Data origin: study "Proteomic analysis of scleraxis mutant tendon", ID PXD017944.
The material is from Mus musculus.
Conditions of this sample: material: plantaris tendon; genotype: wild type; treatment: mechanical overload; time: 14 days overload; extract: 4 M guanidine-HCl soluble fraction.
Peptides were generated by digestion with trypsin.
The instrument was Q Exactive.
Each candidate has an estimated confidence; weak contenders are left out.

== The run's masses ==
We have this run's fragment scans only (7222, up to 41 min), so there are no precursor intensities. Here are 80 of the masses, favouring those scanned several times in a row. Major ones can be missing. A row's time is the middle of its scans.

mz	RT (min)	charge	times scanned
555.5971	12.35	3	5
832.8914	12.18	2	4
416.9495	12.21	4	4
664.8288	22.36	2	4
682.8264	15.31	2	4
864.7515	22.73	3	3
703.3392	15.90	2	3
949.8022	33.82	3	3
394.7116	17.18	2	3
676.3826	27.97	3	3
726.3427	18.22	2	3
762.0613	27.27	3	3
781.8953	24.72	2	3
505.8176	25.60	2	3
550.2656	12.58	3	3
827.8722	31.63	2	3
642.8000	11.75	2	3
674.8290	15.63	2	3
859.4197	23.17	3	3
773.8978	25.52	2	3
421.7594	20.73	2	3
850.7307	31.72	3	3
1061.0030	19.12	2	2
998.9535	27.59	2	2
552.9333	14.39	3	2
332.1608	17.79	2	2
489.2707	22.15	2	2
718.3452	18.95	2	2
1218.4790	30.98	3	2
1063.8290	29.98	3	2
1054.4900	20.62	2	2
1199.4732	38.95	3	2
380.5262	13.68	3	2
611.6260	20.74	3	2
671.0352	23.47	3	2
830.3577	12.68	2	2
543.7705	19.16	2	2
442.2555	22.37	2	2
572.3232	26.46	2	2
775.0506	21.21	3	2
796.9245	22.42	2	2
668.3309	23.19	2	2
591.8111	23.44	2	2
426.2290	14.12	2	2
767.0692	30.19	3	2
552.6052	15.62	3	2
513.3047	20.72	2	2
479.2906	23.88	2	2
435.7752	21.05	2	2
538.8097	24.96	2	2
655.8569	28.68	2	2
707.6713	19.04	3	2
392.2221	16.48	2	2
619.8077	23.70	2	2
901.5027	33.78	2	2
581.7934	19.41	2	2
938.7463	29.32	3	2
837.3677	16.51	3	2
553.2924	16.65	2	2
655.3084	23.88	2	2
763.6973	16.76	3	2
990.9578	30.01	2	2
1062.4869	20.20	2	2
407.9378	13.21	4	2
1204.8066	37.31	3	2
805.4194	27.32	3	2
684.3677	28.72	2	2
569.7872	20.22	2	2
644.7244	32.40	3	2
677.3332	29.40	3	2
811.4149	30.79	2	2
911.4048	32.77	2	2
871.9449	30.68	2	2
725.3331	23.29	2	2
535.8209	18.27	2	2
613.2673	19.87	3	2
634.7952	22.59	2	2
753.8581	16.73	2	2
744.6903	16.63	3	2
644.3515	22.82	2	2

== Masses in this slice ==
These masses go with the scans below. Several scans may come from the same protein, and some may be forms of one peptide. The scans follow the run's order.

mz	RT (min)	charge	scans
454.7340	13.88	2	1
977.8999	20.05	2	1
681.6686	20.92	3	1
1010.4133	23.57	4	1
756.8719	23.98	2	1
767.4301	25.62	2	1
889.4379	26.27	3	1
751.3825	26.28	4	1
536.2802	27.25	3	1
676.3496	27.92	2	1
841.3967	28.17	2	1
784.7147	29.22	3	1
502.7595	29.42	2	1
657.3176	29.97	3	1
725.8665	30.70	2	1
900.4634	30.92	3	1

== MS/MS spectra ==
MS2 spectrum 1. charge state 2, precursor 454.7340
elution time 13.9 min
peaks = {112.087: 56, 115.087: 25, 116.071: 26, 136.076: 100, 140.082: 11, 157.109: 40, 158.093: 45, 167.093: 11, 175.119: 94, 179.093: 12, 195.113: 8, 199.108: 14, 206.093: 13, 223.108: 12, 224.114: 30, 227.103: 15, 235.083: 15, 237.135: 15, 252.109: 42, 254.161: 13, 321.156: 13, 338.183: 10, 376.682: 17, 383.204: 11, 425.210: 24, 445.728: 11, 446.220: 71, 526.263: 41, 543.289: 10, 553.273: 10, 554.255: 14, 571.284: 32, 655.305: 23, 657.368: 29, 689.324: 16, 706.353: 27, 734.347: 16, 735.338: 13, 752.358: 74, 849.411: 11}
Proposed peptides: {"RPETSYR": "99%"}
Protein: Tenascin (Tnc, Q80YX1)
Ion assignments: 136.08 (imm Y), 175.12 (y1), 752.36 (y6), 446.22 (p-NH3++), 112.09 (imm R-NH3), 158.09 (y1-NH3), 526.26 (y4), 157.11 (y1-H2O), 571.28 (b5), 706.35 (a6), 425.21 (y3), 655.31 (y5), 376.68 (y6++), 734.35 (b6), 227.10 (int PE), 237.14 (b2-NH3), 554.26 (b5-NH3), 199.11 (int PE-CO), 735.34 (y6-NH3), 321.16 (y2-NH3), 254.16 (b2), 445.73 (p-H2O++), 383.20 (b3), 543.29 (a5), 553.27 (b5-H2O), 338.18 (y2)

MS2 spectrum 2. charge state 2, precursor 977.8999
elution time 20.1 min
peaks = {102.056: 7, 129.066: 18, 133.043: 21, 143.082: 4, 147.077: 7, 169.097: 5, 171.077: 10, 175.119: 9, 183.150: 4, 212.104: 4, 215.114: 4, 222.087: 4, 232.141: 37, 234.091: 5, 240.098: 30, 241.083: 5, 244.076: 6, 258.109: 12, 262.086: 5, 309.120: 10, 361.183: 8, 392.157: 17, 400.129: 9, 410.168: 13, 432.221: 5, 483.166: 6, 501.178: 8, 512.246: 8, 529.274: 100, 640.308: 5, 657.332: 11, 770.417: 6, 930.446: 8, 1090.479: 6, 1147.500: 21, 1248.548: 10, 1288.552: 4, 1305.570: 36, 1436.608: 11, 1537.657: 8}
Proposed peptides: {"EQC[+57.0215]TMGTGC[+57.0215]C[+57.0215]LQPAEGR": "99%"}
Protein: Tenascin (Tnc, Q80YX1)
Ion assignments: 529.27 (y5), 232.14 (y2), 1305.57 (y12), 240.10 (b2-H2O), 133.04 (imm C(cam)), 1147.50 (y10), 258.11 (b2), 1436.61 (y13), 657.33 (y6), 1248.55 (y11), 175.12 (y1), 400.13 (b3-H2O), 361.18 (y3), 930.45 (y8), 1537.66 (y14), 512.25 (y5-NH3), 501.18 (b4-H2O), 102.06 (a1), 244.08 (int C[+57.0215]T-H2O), 770.42 (y7), 1090.48 (y9), 262.09 (int C[+57.0215]T), 234.09 (int C[+57.0215]T-CO), 432.22 (y4), 640.31 (y6-NH3), 241.08 (b2-NH3), 169.10 (int PA), 1288.55 (y12-NH3), 215.11 (y2-NH3)

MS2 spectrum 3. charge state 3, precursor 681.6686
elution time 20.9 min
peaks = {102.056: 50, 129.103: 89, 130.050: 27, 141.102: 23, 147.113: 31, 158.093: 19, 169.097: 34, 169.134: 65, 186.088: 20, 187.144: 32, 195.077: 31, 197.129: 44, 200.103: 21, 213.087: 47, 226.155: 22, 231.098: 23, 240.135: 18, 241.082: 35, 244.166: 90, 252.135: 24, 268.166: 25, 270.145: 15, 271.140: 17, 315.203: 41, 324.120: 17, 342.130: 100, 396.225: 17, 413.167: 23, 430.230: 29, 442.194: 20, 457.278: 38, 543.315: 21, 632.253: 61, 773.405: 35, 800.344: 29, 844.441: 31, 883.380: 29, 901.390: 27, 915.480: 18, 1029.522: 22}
Proposed peptides: {"GDKESDPATINAATEIDAPK": "99%"}
Protein: Tenascin (Tnc, Q80YX1)
Ion assignments: 244.17 (y2), 129.10 (y1-H2O), 632.25 (b6), 102.06 (imm E), 315.20 (y3), 773.41 (y7), 147.11 (y1), 844.44 (y8), 883.38 (b9-H2O), 430.23 (y4), 800.34 (b8), 901.39 (b9), 252.14 (int PAT-H2O), 413.17 (b4-NH3), 1029.52 (y10), 226.16 (y2-H2O), 543.32 (y5), 442.19 (b9-H2O++), 915.48 (y9), 270.15 (int PAT)

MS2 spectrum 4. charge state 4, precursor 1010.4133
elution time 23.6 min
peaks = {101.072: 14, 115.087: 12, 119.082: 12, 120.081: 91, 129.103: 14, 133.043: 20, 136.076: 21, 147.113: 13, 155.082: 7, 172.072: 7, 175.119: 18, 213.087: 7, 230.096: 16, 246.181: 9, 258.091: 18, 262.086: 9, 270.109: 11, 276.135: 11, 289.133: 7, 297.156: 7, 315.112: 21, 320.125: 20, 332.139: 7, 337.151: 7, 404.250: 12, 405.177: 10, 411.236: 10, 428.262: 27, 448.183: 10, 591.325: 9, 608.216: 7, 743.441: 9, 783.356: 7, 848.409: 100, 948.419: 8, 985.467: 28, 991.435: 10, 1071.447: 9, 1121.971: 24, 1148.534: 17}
Proposed peptides: {"DGFQC[+57.0215]GPC[+57.0215]PDGYTGNGITC[+57.0215]SDVDEC[+57.0215]KYHPC[+57.0215]YPGVR": "90%"}
Protein: Thrombospondin-4 (Thbs4, Q9Z1T2)
Ion assignments: 848.41 (y7), 120.08 (imm F), 985.47 (y8), 428.26 (y4), 1121.97 (y18++), 136.08 (imm Y), 315.11 (int C[+57.0215]GP), 133.04 (imm C(cam)), 320.13 (b3), 258.09 (int PC[+57.0215]), 175.12 (y1), 1148.53 (y9), 230.10 (int PC[+57.0215]-CO), 101.07 (imm Q), 276.14 (int FQ), 270.11 (int PDG), 991.44 (y16++), 448.18 (b4), 411.24 (y4-NH3), 262.09 (int TC[+57.0215]), 1071.45 (y17++), 591.33 (y5), 213.09 (int PD), 608.22 (b5), 289.13 (int C[+57.0215]K), 172.07 (int GN), 783.36 (y12++), 155.08 (int GP)

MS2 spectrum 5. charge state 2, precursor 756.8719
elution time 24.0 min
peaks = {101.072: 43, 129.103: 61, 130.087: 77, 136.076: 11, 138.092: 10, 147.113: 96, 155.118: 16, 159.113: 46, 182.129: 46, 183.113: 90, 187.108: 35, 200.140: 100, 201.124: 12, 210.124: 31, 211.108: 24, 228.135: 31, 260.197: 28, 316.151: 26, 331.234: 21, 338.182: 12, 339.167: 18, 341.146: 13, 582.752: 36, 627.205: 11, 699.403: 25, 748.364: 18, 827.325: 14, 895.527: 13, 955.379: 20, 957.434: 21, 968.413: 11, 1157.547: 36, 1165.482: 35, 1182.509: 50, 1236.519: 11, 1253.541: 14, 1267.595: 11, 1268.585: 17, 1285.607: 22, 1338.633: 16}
Proposed peptides: {"QVQSLTC[+57.0215]EVDALK plus a sodium ion in place of a proton (+21.982 Da), site not determined": "90%"}
Protein: Vimentin (Vim, P20152)
Ion assignments: 200.14 (a2), 147.11 (y1), 183.11 (int SL-H2O), 130.09 (y1-NH3), 129.10 (y1-H2O), 1182.51 (b10), 101.07 (a1), 1157.55 (y10), 1165.48 (b10-NH3), 228.14 (b2), 210.12 (b2-H2O), 260.20 (y2), 211.11 (b2-NH3), 1285.61 (y11), 331.23 (y3), 957.43 (y8), 748.36 (p-NH3++), 339.17 (b3-NH3), 1268.59 (y11-NH3), 1253.54 (b11), 201.12 (int SL), 338.18 (b3-H2O), 1267.60 (y11-H2O), 1236.52 (b11-NH3)

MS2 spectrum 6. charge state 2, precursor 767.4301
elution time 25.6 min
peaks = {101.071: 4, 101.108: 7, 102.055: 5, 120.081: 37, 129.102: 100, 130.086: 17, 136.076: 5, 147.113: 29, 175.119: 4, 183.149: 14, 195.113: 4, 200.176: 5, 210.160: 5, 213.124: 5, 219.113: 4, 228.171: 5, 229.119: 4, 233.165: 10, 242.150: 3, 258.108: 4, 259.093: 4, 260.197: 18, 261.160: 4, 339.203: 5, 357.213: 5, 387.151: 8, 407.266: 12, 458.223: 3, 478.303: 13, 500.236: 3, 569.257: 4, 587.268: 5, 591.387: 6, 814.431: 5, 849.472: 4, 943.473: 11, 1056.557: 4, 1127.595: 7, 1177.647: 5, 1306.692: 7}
Proposed peptides: {"KVESLQEEIAFLK": "99%"}
Protein: Vimentin (Vim, P20152)
Ion assignments: 129.10 (y1-H2O), 120.08 (imm F), 147.11 (y1), 260.20 (y2), 130.09 (y1-NH3), 478.30 (y4), 407.27 (y3), 943.47 (b8), 233.17 (int FL-CO), 387.15 (int QEE), 101.11 (a1), 1306.69 (y11), 1127.60 (b10), 591.39 (y5), 210.16 (b2-H2O), 339.20 (b3-H2O), 102.06 (imm E), 228.17 (b2), 357.21 (b3), 814.43 (b7), 200.18 (a2), 1177.65 (y10), 258.11 (int QE), 849.47 (y7), 261.16 (int FL), 259.09 (int EE), 219.11 (int AF), 101.07 (imm Q), 229.12 (int VE), 1056.56 (b9), 500.24 (int LQEE), 458.22 (int ESLQ), 242.15 (int LQ)

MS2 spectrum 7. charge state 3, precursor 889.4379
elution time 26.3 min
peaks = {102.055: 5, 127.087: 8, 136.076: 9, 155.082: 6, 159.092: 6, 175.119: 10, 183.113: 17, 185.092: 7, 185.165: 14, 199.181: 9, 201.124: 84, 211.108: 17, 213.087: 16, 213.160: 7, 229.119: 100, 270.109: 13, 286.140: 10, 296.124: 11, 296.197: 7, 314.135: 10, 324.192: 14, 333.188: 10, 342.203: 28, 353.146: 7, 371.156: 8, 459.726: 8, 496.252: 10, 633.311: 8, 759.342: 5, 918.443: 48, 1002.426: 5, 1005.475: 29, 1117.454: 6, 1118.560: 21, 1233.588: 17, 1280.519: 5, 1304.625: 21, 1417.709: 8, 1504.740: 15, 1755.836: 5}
Proposed peptides: {"EVIVGPDTTSYSLADLSPSTHYSAR": "99%"}
Protein: Tenascin (Tnc, Q80YX1)
Ion assignments: 229.12 (b2), 201.12 (a2), 918.44 (y8), 1005.48 (y9), 342.20 (b3), 1304.63 (y12), 1118.56 (y10), 1233.59 (y11), 211.11 (b2-H2O), 213.09 (int PD), 1504.74 (y14), 185.17 (int VI-CO), 324.19 (b3-H2O), 270.11 (int GPD), 296.12 (int PDT-H2O), 496.25 (y4), 286.14 (int PST), 314.14 (int PDT), 333.19 (y3), 175.12 (y1), 136.08 (imm Y), 633.31 (y5), 127.09 (int GP-CO), 371.16 (int GPDT), 1417.71 (y13), 459.73 (y8++), 185.09 (int SP), 213.16 (int VI), 155.08 (int GP), 102.06 (a1)
Looks chimeric with: LISWYDNEYGYSNR (2+, m/z 890.40): 759.34 (y6), 1002.43 (y8), 1117.45 (y9), 1280.52 (y10)

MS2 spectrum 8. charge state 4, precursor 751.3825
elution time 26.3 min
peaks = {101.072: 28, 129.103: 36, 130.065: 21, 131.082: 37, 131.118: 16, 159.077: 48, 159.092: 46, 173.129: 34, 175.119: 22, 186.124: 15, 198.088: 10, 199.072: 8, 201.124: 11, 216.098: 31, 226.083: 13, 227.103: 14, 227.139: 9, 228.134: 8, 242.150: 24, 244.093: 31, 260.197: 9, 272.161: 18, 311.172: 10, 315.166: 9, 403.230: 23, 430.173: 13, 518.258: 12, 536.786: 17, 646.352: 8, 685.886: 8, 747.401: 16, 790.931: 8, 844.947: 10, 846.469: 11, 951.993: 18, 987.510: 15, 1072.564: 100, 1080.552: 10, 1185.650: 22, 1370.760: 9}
Proposed peptides: {"SALQSINEWASQTTDGKLPEVTKDVER": "99%"}
Protein: Serpin H1 (Serpinh1, P19324)
Ion assignments: 1072.56 (y9), 159.08 (b2), 159.09 (imm W), 131.08 (a2), 173.13 (int SI-CO), 216.10 (int QS), 244.09 (int NE), 101.07 (imm Q), 242.15 (int LQ), 403.23 (y3), 1185.65 (y10), 175.12 (y1), 951.99 (y17++), 272.16 (b3), 536.79 (y9++), 747.40 (y6), 186.12 (int GK), 987.51 (y18++), 227.10 (int PE), 226.08 (int NE-H2O), 430.17 (int NEW), 518.26 (y4), 846.47 (y7), 201.12 (int SI), 1080.55 (y19++), 198.09 (int QS-H2O), 315.17 (y5-NH3++), 1370.76 (y12), 685.89 (y12++), 228.13 (int IN), 646.35 (y5)

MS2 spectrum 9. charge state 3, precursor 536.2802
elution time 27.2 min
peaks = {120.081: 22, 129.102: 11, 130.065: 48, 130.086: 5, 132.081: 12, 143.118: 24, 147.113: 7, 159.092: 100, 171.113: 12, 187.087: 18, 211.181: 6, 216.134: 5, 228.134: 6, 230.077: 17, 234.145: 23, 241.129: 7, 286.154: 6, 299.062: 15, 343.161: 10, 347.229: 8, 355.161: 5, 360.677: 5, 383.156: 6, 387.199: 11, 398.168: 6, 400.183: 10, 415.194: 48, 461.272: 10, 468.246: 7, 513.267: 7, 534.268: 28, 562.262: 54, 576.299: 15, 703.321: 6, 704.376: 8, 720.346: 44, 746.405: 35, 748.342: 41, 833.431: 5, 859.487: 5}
Proposed peptides: {"REEFWLGLDNLSK": "99%"}
Protein: Tenascin (Tnc, Q80YX1)
Ion assignments: 159.09 (imm W), 562.26 (b4), 415.19 (b3), 720.35 (a5), 748.34 (b5), 746.41 (y7), 534.27 (a4), 143.12 (int LG-CO), 234.15 (y2), 120.08 (imm F), 230.08 (int DN), 576.30 (y5), 171.11 (int LG), 129.10 (y1-H2O), 387.20 (a3), 461.27 (y4), 343.16 (int LDN), 400.18 (int GLDN), 347.23 (y3), 147.11 (y1), 398.17 (b3-NH3), 286.15 (b2), 228.13 (int NL), 130.09 (y1-NH3), 859.49 (y8), 216.13 (y2-H2O)

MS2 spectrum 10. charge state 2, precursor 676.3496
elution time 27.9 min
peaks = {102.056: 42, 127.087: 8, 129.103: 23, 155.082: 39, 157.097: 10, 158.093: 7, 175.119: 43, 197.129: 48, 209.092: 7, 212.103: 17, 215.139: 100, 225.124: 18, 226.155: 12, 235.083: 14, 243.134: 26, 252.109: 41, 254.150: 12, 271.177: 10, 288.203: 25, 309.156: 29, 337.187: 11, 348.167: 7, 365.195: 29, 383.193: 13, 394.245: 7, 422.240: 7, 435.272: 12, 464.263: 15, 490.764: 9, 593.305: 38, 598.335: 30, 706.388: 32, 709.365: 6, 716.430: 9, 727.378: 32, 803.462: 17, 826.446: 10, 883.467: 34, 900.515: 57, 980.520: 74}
Proposed peptides: {"ELEPGVEYFIR": "99%"}
Protein: Tenascin (Tnc, Q80YX1)
Ion assignments: 215.14 (a2), 980.52 (y8), 175.12 (y1), 102.06 (a1), 155.08 (int PG), 883.47 (y7), 727.38 (y5), 598.34 (y4), 243.13 (b2), 288.20 (y2), 129.10 (int GV-CO), 225.12 (b2-H2O), 383.19 (int EPGV), 254.15 (int PGV), 435.27 (y3), 271.18 (y2-NH3), 157.10 (int GV), 826.45 (y6), 490.76 (y8++), 127.09 (int PG-CO), 158.09 (y1-NH3), 709.37 (y5-H2O)
Looks chimeric with: NHLVEIPPNLPSSLVELR (3+, m/z 676.38): 252.11 (b2), 365.20 (b3), 464.26 (b4), 593.31 (b5), 706.39 (b6), 716.43 (y6), 803.46 (y7), 900.52 (y8)

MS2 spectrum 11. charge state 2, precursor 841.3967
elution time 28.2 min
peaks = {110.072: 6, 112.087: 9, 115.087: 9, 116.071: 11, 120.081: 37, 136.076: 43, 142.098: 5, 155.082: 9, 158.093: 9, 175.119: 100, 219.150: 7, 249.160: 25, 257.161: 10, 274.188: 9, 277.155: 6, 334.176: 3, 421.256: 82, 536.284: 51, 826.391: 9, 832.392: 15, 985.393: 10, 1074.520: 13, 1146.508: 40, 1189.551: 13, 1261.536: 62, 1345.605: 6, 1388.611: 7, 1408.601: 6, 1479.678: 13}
Proposed peptides: {"LYGPSSVSFADDFVR with a sodium ion in place of a proton (+21.982 Da); the site is not settled": "40%"}
Protein: Serpin H1 (Serpinh1, P19324), if the peptide is right
Ion assignments: 175.12 (y1), 421.26 (y3), 1261.54 (b12), 536.28 (y4), 136.08 (imm Y), 1146.51 (b11), 120.08 (imm F), 249.16 (a2), 832.39 (p-H2O++), 257.16 (y2-NH3), 158.09 (y1-NH3), 155.08 (int GP), 274.19 (y2), 112.09 (imm R-NH3), 1388.61 (y13-NH3), 1408.60 (b13), 277.16 (b2), 334.18 (b3)

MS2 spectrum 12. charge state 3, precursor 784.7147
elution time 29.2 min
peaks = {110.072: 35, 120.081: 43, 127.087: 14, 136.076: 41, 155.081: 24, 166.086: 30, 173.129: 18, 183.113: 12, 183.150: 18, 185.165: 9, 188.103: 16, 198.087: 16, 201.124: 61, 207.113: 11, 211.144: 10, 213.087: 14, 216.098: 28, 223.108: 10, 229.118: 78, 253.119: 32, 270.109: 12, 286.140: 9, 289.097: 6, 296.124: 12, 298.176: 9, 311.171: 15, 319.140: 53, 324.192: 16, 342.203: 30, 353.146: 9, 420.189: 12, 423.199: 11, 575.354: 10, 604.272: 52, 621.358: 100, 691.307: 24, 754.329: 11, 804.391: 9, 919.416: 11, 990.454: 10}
Compared with scan 7, this peptide measures about 314.17 Da lighter. The peaks in common include that scan's b2 and b3. Shifted by that mass: scan 7's y5 to 319.14 (y2 here), y8 to 604.27 (y5 here), y9 to 691.31 (y6 here), y10 to 804.39 (y7 here), y11 to 919.42 (y8 here).
Proposed peptides: {"EVIVGPDTTSYSLADLSPSTHY": "90%"}
Protein: Tenascin (Tnc, Q80YX1)
Ion assignments: 229.12 (b2), 201.12 (a2), 319.14 (y2), 604.27 (y5), 136.08 (imm Y), 110.07 (imm H), 342.20 (b3), 155.08 (int GP), 691.31 (y6), 324.19 (b3-H2O), 127.09 (int GP-CO), 213.09 (int PD), 270.11 (int GPD), 420.19 (y3), 423.20 (int PSTH), 919.42 (y8), 990.45 (y9), 298.18 (int LSP), 804.39 (y7), 286.14 (int PST)

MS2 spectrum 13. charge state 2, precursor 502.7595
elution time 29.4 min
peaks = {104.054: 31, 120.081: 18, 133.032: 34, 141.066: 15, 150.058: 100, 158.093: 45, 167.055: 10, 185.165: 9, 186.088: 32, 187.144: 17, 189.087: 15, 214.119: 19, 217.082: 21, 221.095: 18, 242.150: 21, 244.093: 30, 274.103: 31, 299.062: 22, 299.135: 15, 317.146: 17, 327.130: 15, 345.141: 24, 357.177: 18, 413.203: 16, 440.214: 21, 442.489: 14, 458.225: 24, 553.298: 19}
Proposed peptides: {"TDGALLVNAM": "99%"}
Protein: Serpin H1 (Serpinh1, P19324)
Ion assignments: 150.06 (y1), 158.09 (int NA-CO), 186.09 (int NA), 104.05 (imm M), 274.10 (b3), 244.09 (int DGA), 458.23 (b5), 345.14 (b4), 242.15 (int GAL), 217.08 (b2), 440.21 (b5-H2O), 214.12 (int VN), 553.30 (b6-H2O), 357.18 (int DGAL), 221.10 (y2), 317.15 (a4), 189.09 (a2), 327.13 (b4-H2O)

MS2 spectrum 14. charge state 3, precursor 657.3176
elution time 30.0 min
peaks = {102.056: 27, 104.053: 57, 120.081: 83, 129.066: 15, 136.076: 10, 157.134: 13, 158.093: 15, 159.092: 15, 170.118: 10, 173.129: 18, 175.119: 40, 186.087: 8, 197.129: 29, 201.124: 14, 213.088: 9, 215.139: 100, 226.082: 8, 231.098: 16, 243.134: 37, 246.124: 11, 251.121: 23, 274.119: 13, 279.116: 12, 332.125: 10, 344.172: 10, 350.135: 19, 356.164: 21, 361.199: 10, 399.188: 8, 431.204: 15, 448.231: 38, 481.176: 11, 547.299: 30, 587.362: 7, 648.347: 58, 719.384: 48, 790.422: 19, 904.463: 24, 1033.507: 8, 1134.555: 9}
Proposed peptides: {"EIMFSDITENAATVSWR": "99%"}
Protein: Tenascin (Tnc, Q80YX1)
Ion assignments: 215.14 (a2), 120.08 (imm F), 648.35 (y5), 104.05 (imm M), 719.38 (y6), 175.12 (y1), 448.23 (y3), 243.13 (b2), 547.30 (y4), 102.06 (a1), 904.46 (y8), 251.12 (int MF-CO), 356.16 (b3-H2O), 350.14 (int FSD), 790.42 (y7), 173.13 (int TV-CO), 231.10 (int TE), 158.09 (y1-NH3), 431.20 (y3-NH3), 159.09 (imm W), 201.12 (int TV), 274.12 (int SW), 279.12 (int MF), 246.12 (int SW-CO), 481.18 (int MFSD), 344.17 (y2-NH3), 332.13 (int FSD-H2O), 361.20 (y2), 1134.56 (y10), 213.09 (int TE-H2O), 186.09 (int NA), 1033.51 (y9)

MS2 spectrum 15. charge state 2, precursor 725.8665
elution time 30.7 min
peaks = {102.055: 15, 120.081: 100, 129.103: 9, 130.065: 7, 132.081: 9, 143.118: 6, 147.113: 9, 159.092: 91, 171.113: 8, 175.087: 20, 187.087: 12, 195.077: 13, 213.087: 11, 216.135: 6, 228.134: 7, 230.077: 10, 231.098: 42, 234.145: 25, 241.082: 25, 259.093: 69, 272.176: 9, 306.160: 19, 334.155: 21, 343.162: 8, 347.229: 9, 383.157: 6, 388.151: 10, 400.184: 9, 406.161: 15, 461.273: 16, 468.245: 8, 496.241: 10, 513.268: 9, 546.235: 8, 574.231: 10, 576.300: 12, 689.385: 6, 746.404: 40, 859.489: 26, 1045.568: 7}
Against scan 9, the neutral mass is about 156.10 Da lighter. The peaks in common include scan 9's y1, y2, y3, y4, y5, y7 and y8. Moved by the same mass: scan 9's b3 to 259.09 (b2 here), b4 to 406.16 (b3 here).
Proposed peptides: {"EEFWLGLDNLSK": "99%"}
Protein: Tenascin (Tnc, Q80YX1)
Ion assignments: 120.08 (imm F), 159.09 (imm W), 259.09 (b2), 231.10 (a2), 746.40 (y7), 859.49 (y8), 234.15 (y2), 241.08 (b2-H2O), 334.16 (int FW), 306.16 (int FW-CO), 461.27 (y4), 406.16 (b3), 102.06 (a1), 576.30 (y5), 230.08 (int DN), 574.23 (b4-H2O), 388.15 (b3-H2O), 147.11 (y1), 400.18 (int GLDN), 129.10 (y1-H2O), 347.23 (y3), 343.16 (int LDN), 171.11 (int LG), 1045.57 (y9), 228.13 (int NL), 143.12 (int LG-CO), 689.39 (y6), 216.14 (y2-H2O)

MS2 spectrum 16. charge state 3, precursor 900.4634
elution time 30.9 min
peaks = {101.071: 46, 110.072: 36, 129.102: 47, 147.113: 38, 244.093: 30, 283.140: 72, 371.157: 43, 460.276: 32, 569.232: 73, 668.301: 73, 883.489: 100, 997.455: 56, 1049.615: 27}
Proposed peptides: {"[+57.0215]-DATSHVLTDLEPGQEYTVLLIAEK": "40%"}
Protein: Tenascin (Tnc, Q80YX1), if the peptide is right
Ion assignments: 668.30 (b6), 569.23 (b5), 283.14 (int PGQ), 997.46 (b9), 129.10 (y1-H2O), 101.07 (imm Q), 147.11 (y1), 110.07 (imm H), 460.28 (y4), 244.09 (b2), 1049.62 (y9)

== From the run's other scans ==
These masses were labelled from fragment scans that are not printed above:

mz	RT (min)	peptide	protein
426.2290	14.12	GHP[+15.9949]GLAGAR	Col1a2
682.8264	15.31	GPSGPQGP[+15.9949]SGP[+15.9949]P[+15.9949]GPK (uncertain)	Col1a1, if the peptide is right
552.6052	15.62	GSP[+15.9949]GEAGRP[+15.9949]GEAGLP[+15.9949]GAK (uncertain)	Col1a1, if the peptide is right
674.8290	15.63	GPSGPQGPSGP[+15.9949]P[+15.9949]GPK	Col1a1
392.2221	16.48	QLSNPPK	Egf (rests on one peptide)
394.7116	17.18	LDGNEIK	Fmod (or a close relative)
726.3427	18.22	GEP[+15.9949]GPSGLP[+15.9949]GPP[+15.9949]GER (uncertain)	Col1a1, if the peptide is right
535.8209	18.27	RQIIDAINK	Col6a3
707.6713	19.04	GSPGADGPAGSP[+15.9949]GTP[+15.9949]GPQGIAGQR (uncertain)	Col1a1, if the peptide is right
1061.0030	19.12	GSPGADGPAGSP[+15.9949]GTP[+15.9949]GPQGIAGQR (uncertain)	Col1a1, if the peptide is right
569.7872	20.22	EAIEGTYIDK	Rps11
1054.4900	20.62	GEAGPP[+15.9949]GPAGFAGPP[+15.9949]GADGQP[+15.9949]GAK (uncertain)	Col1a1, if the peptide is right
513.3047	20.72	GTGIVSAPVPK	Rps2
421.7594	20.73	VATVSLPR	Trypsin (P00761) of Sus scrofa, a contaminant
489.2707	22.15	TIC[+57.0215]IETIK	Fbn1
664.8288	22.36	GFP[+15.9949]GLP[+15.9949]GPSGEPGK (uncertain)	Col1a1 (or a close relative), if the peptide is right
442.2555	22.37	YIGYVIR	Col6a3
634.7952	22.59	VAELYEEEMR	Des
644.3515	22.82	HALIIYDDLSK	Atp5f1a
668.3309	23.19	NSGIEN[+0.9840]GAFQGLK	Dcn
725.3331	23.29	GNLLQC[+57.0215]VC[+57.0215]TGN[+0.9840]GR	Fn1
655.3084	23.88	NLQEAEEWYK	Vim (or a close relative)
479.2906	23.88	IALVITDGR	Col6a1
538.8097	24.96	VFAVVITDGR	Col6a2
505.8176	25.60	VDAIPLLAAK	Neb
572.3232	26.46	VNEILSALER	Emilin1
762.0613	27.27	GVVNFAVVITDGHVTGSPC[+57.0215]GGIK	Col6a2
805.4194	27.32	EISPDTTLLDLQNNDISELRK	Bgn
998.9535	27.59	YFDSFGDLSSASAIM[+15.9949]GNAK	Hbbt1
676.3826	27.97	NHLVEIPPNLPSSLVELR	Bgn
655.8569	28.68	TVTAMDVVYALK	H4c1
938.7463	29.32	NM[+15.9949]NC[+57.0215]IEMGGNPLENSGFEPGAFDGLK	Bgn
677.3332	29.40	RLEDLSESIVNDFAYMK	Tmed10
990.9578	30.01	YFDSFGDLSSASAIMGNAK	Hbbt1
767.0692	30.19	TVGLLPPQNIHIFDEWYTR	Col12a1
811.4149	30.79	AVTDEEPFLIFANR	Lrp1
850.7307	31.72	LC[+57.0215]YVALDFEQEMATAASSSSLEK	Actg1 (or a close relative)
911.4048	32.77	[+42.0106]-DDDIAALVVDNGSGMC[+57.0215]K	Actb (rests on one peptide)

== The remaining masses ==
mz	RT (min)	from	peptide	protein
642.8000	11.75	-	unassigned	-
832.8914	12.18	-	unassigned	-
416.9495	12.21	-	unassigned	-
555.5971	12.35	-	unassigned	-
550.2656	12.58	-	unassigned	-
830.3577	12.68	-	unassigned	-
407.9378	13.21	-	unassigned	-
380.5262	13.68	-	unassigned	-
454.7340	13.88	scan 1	RPETSYR	Tnc
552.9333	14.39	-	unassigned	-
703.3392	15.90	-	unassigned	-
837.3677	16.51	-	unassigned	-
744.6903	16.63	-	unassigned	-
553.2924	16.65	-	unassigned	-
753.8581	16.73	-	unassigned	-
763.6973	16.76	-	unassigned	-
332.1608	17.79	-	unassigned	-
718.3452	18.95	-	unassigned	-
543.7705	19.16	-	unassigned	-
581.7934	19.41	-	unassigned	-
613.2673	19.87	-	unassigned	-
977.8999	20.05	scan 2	EQC[+57.0215]TMGTGC[+57.0215]C[+57.0215]LQPAEGR	Tnc
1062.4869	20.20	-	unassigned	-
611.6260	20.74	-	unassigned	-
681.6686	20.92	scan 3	GDKESDPATINAATEIDAPK	Tnc
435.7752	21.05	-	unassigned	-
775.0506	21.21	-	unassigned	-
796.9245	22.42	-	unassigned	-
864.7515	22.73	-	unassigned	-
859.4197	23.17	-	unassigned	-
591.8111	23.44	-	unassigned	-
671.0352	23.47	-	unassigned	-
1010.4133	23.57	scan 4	DGFQC[+57.0215]GPC[+57.0215]PDGYTGNGITC[+57.0215]SDVDEC[+57.0215]KYHPC[+57.0215]YPGVR	Thbs4
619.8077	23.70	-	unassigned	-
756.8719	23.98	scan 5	QVQSLTC[+57.0215]EVDALK, carrying a sodium ion in place of a proton (+21.982 Da) at an undetermined site	Vim
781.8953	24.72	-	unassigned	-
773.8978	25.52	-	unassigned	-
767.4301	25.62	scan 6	KVESLQEEIAFLK	Vim
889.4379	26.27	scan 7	EVIVGPDTTSYSLADLSPSTHYSAR	Tnc
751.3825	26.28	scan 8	SALQSINEWASQTTDGKLPEVTKDVER	Serpinh1
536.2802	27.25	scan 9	REEFWLGLDNLSK	Tnc
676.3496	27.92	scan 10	ELEPGVEYFIR	Tnc
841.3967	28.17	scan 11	LYGPSSVSFADDFVR plus a sodium ion in place of a proton (+21.982 Da), site not determined (only a guess)	Serpinh1, if the peptide is right
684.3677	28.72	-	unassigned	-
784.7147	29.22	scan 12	EVIVGPDTTSYSLADLSPSTHY	Tnc
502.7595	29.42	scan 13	TDGALLVNAM	Serpinh1
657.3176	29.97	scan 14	EIMFSDITENAATVSWR	Tnc
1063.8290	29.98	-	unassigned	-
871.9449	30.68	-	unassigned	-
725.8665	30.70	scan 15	EEFWLGLDNLSK	Tnc
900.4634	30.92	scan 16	[+57.0215]-DATSHVLTDLEPGQEYTVLLIAEK (only a guess)	Tnc, if the peptide is right
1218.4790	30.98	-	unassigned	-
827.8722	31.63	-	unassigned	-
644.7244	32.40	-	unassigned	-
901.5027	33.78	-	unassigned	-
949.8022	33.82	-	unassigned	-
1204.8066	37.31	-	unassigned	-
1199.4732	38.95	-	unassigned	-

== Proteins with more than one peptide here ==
- Scans 1, 2, 3, 7, 9, 10, 12, 14 and 15: 9 peptides of Tenascin (Tnc, Q80YX1). These scans cover residues 138-154, 681-691, 763-769, 970-989, 1624-1640, 1839-1863 and 1960-1972 of its 2110 residues. Scan 16 may belong here too.
- Scans 5 and 6: 2 peptides of Vimentin (Vim, P20152). These scans cover residues 223-235 and 322-334 of its 466 residues.
- Scans 8 and 13: 2 peptides of Serpin H1 (Serpinh1, P19324). These scans cover residues 167-203 of its 417 residues. Scan 11 may belong here too.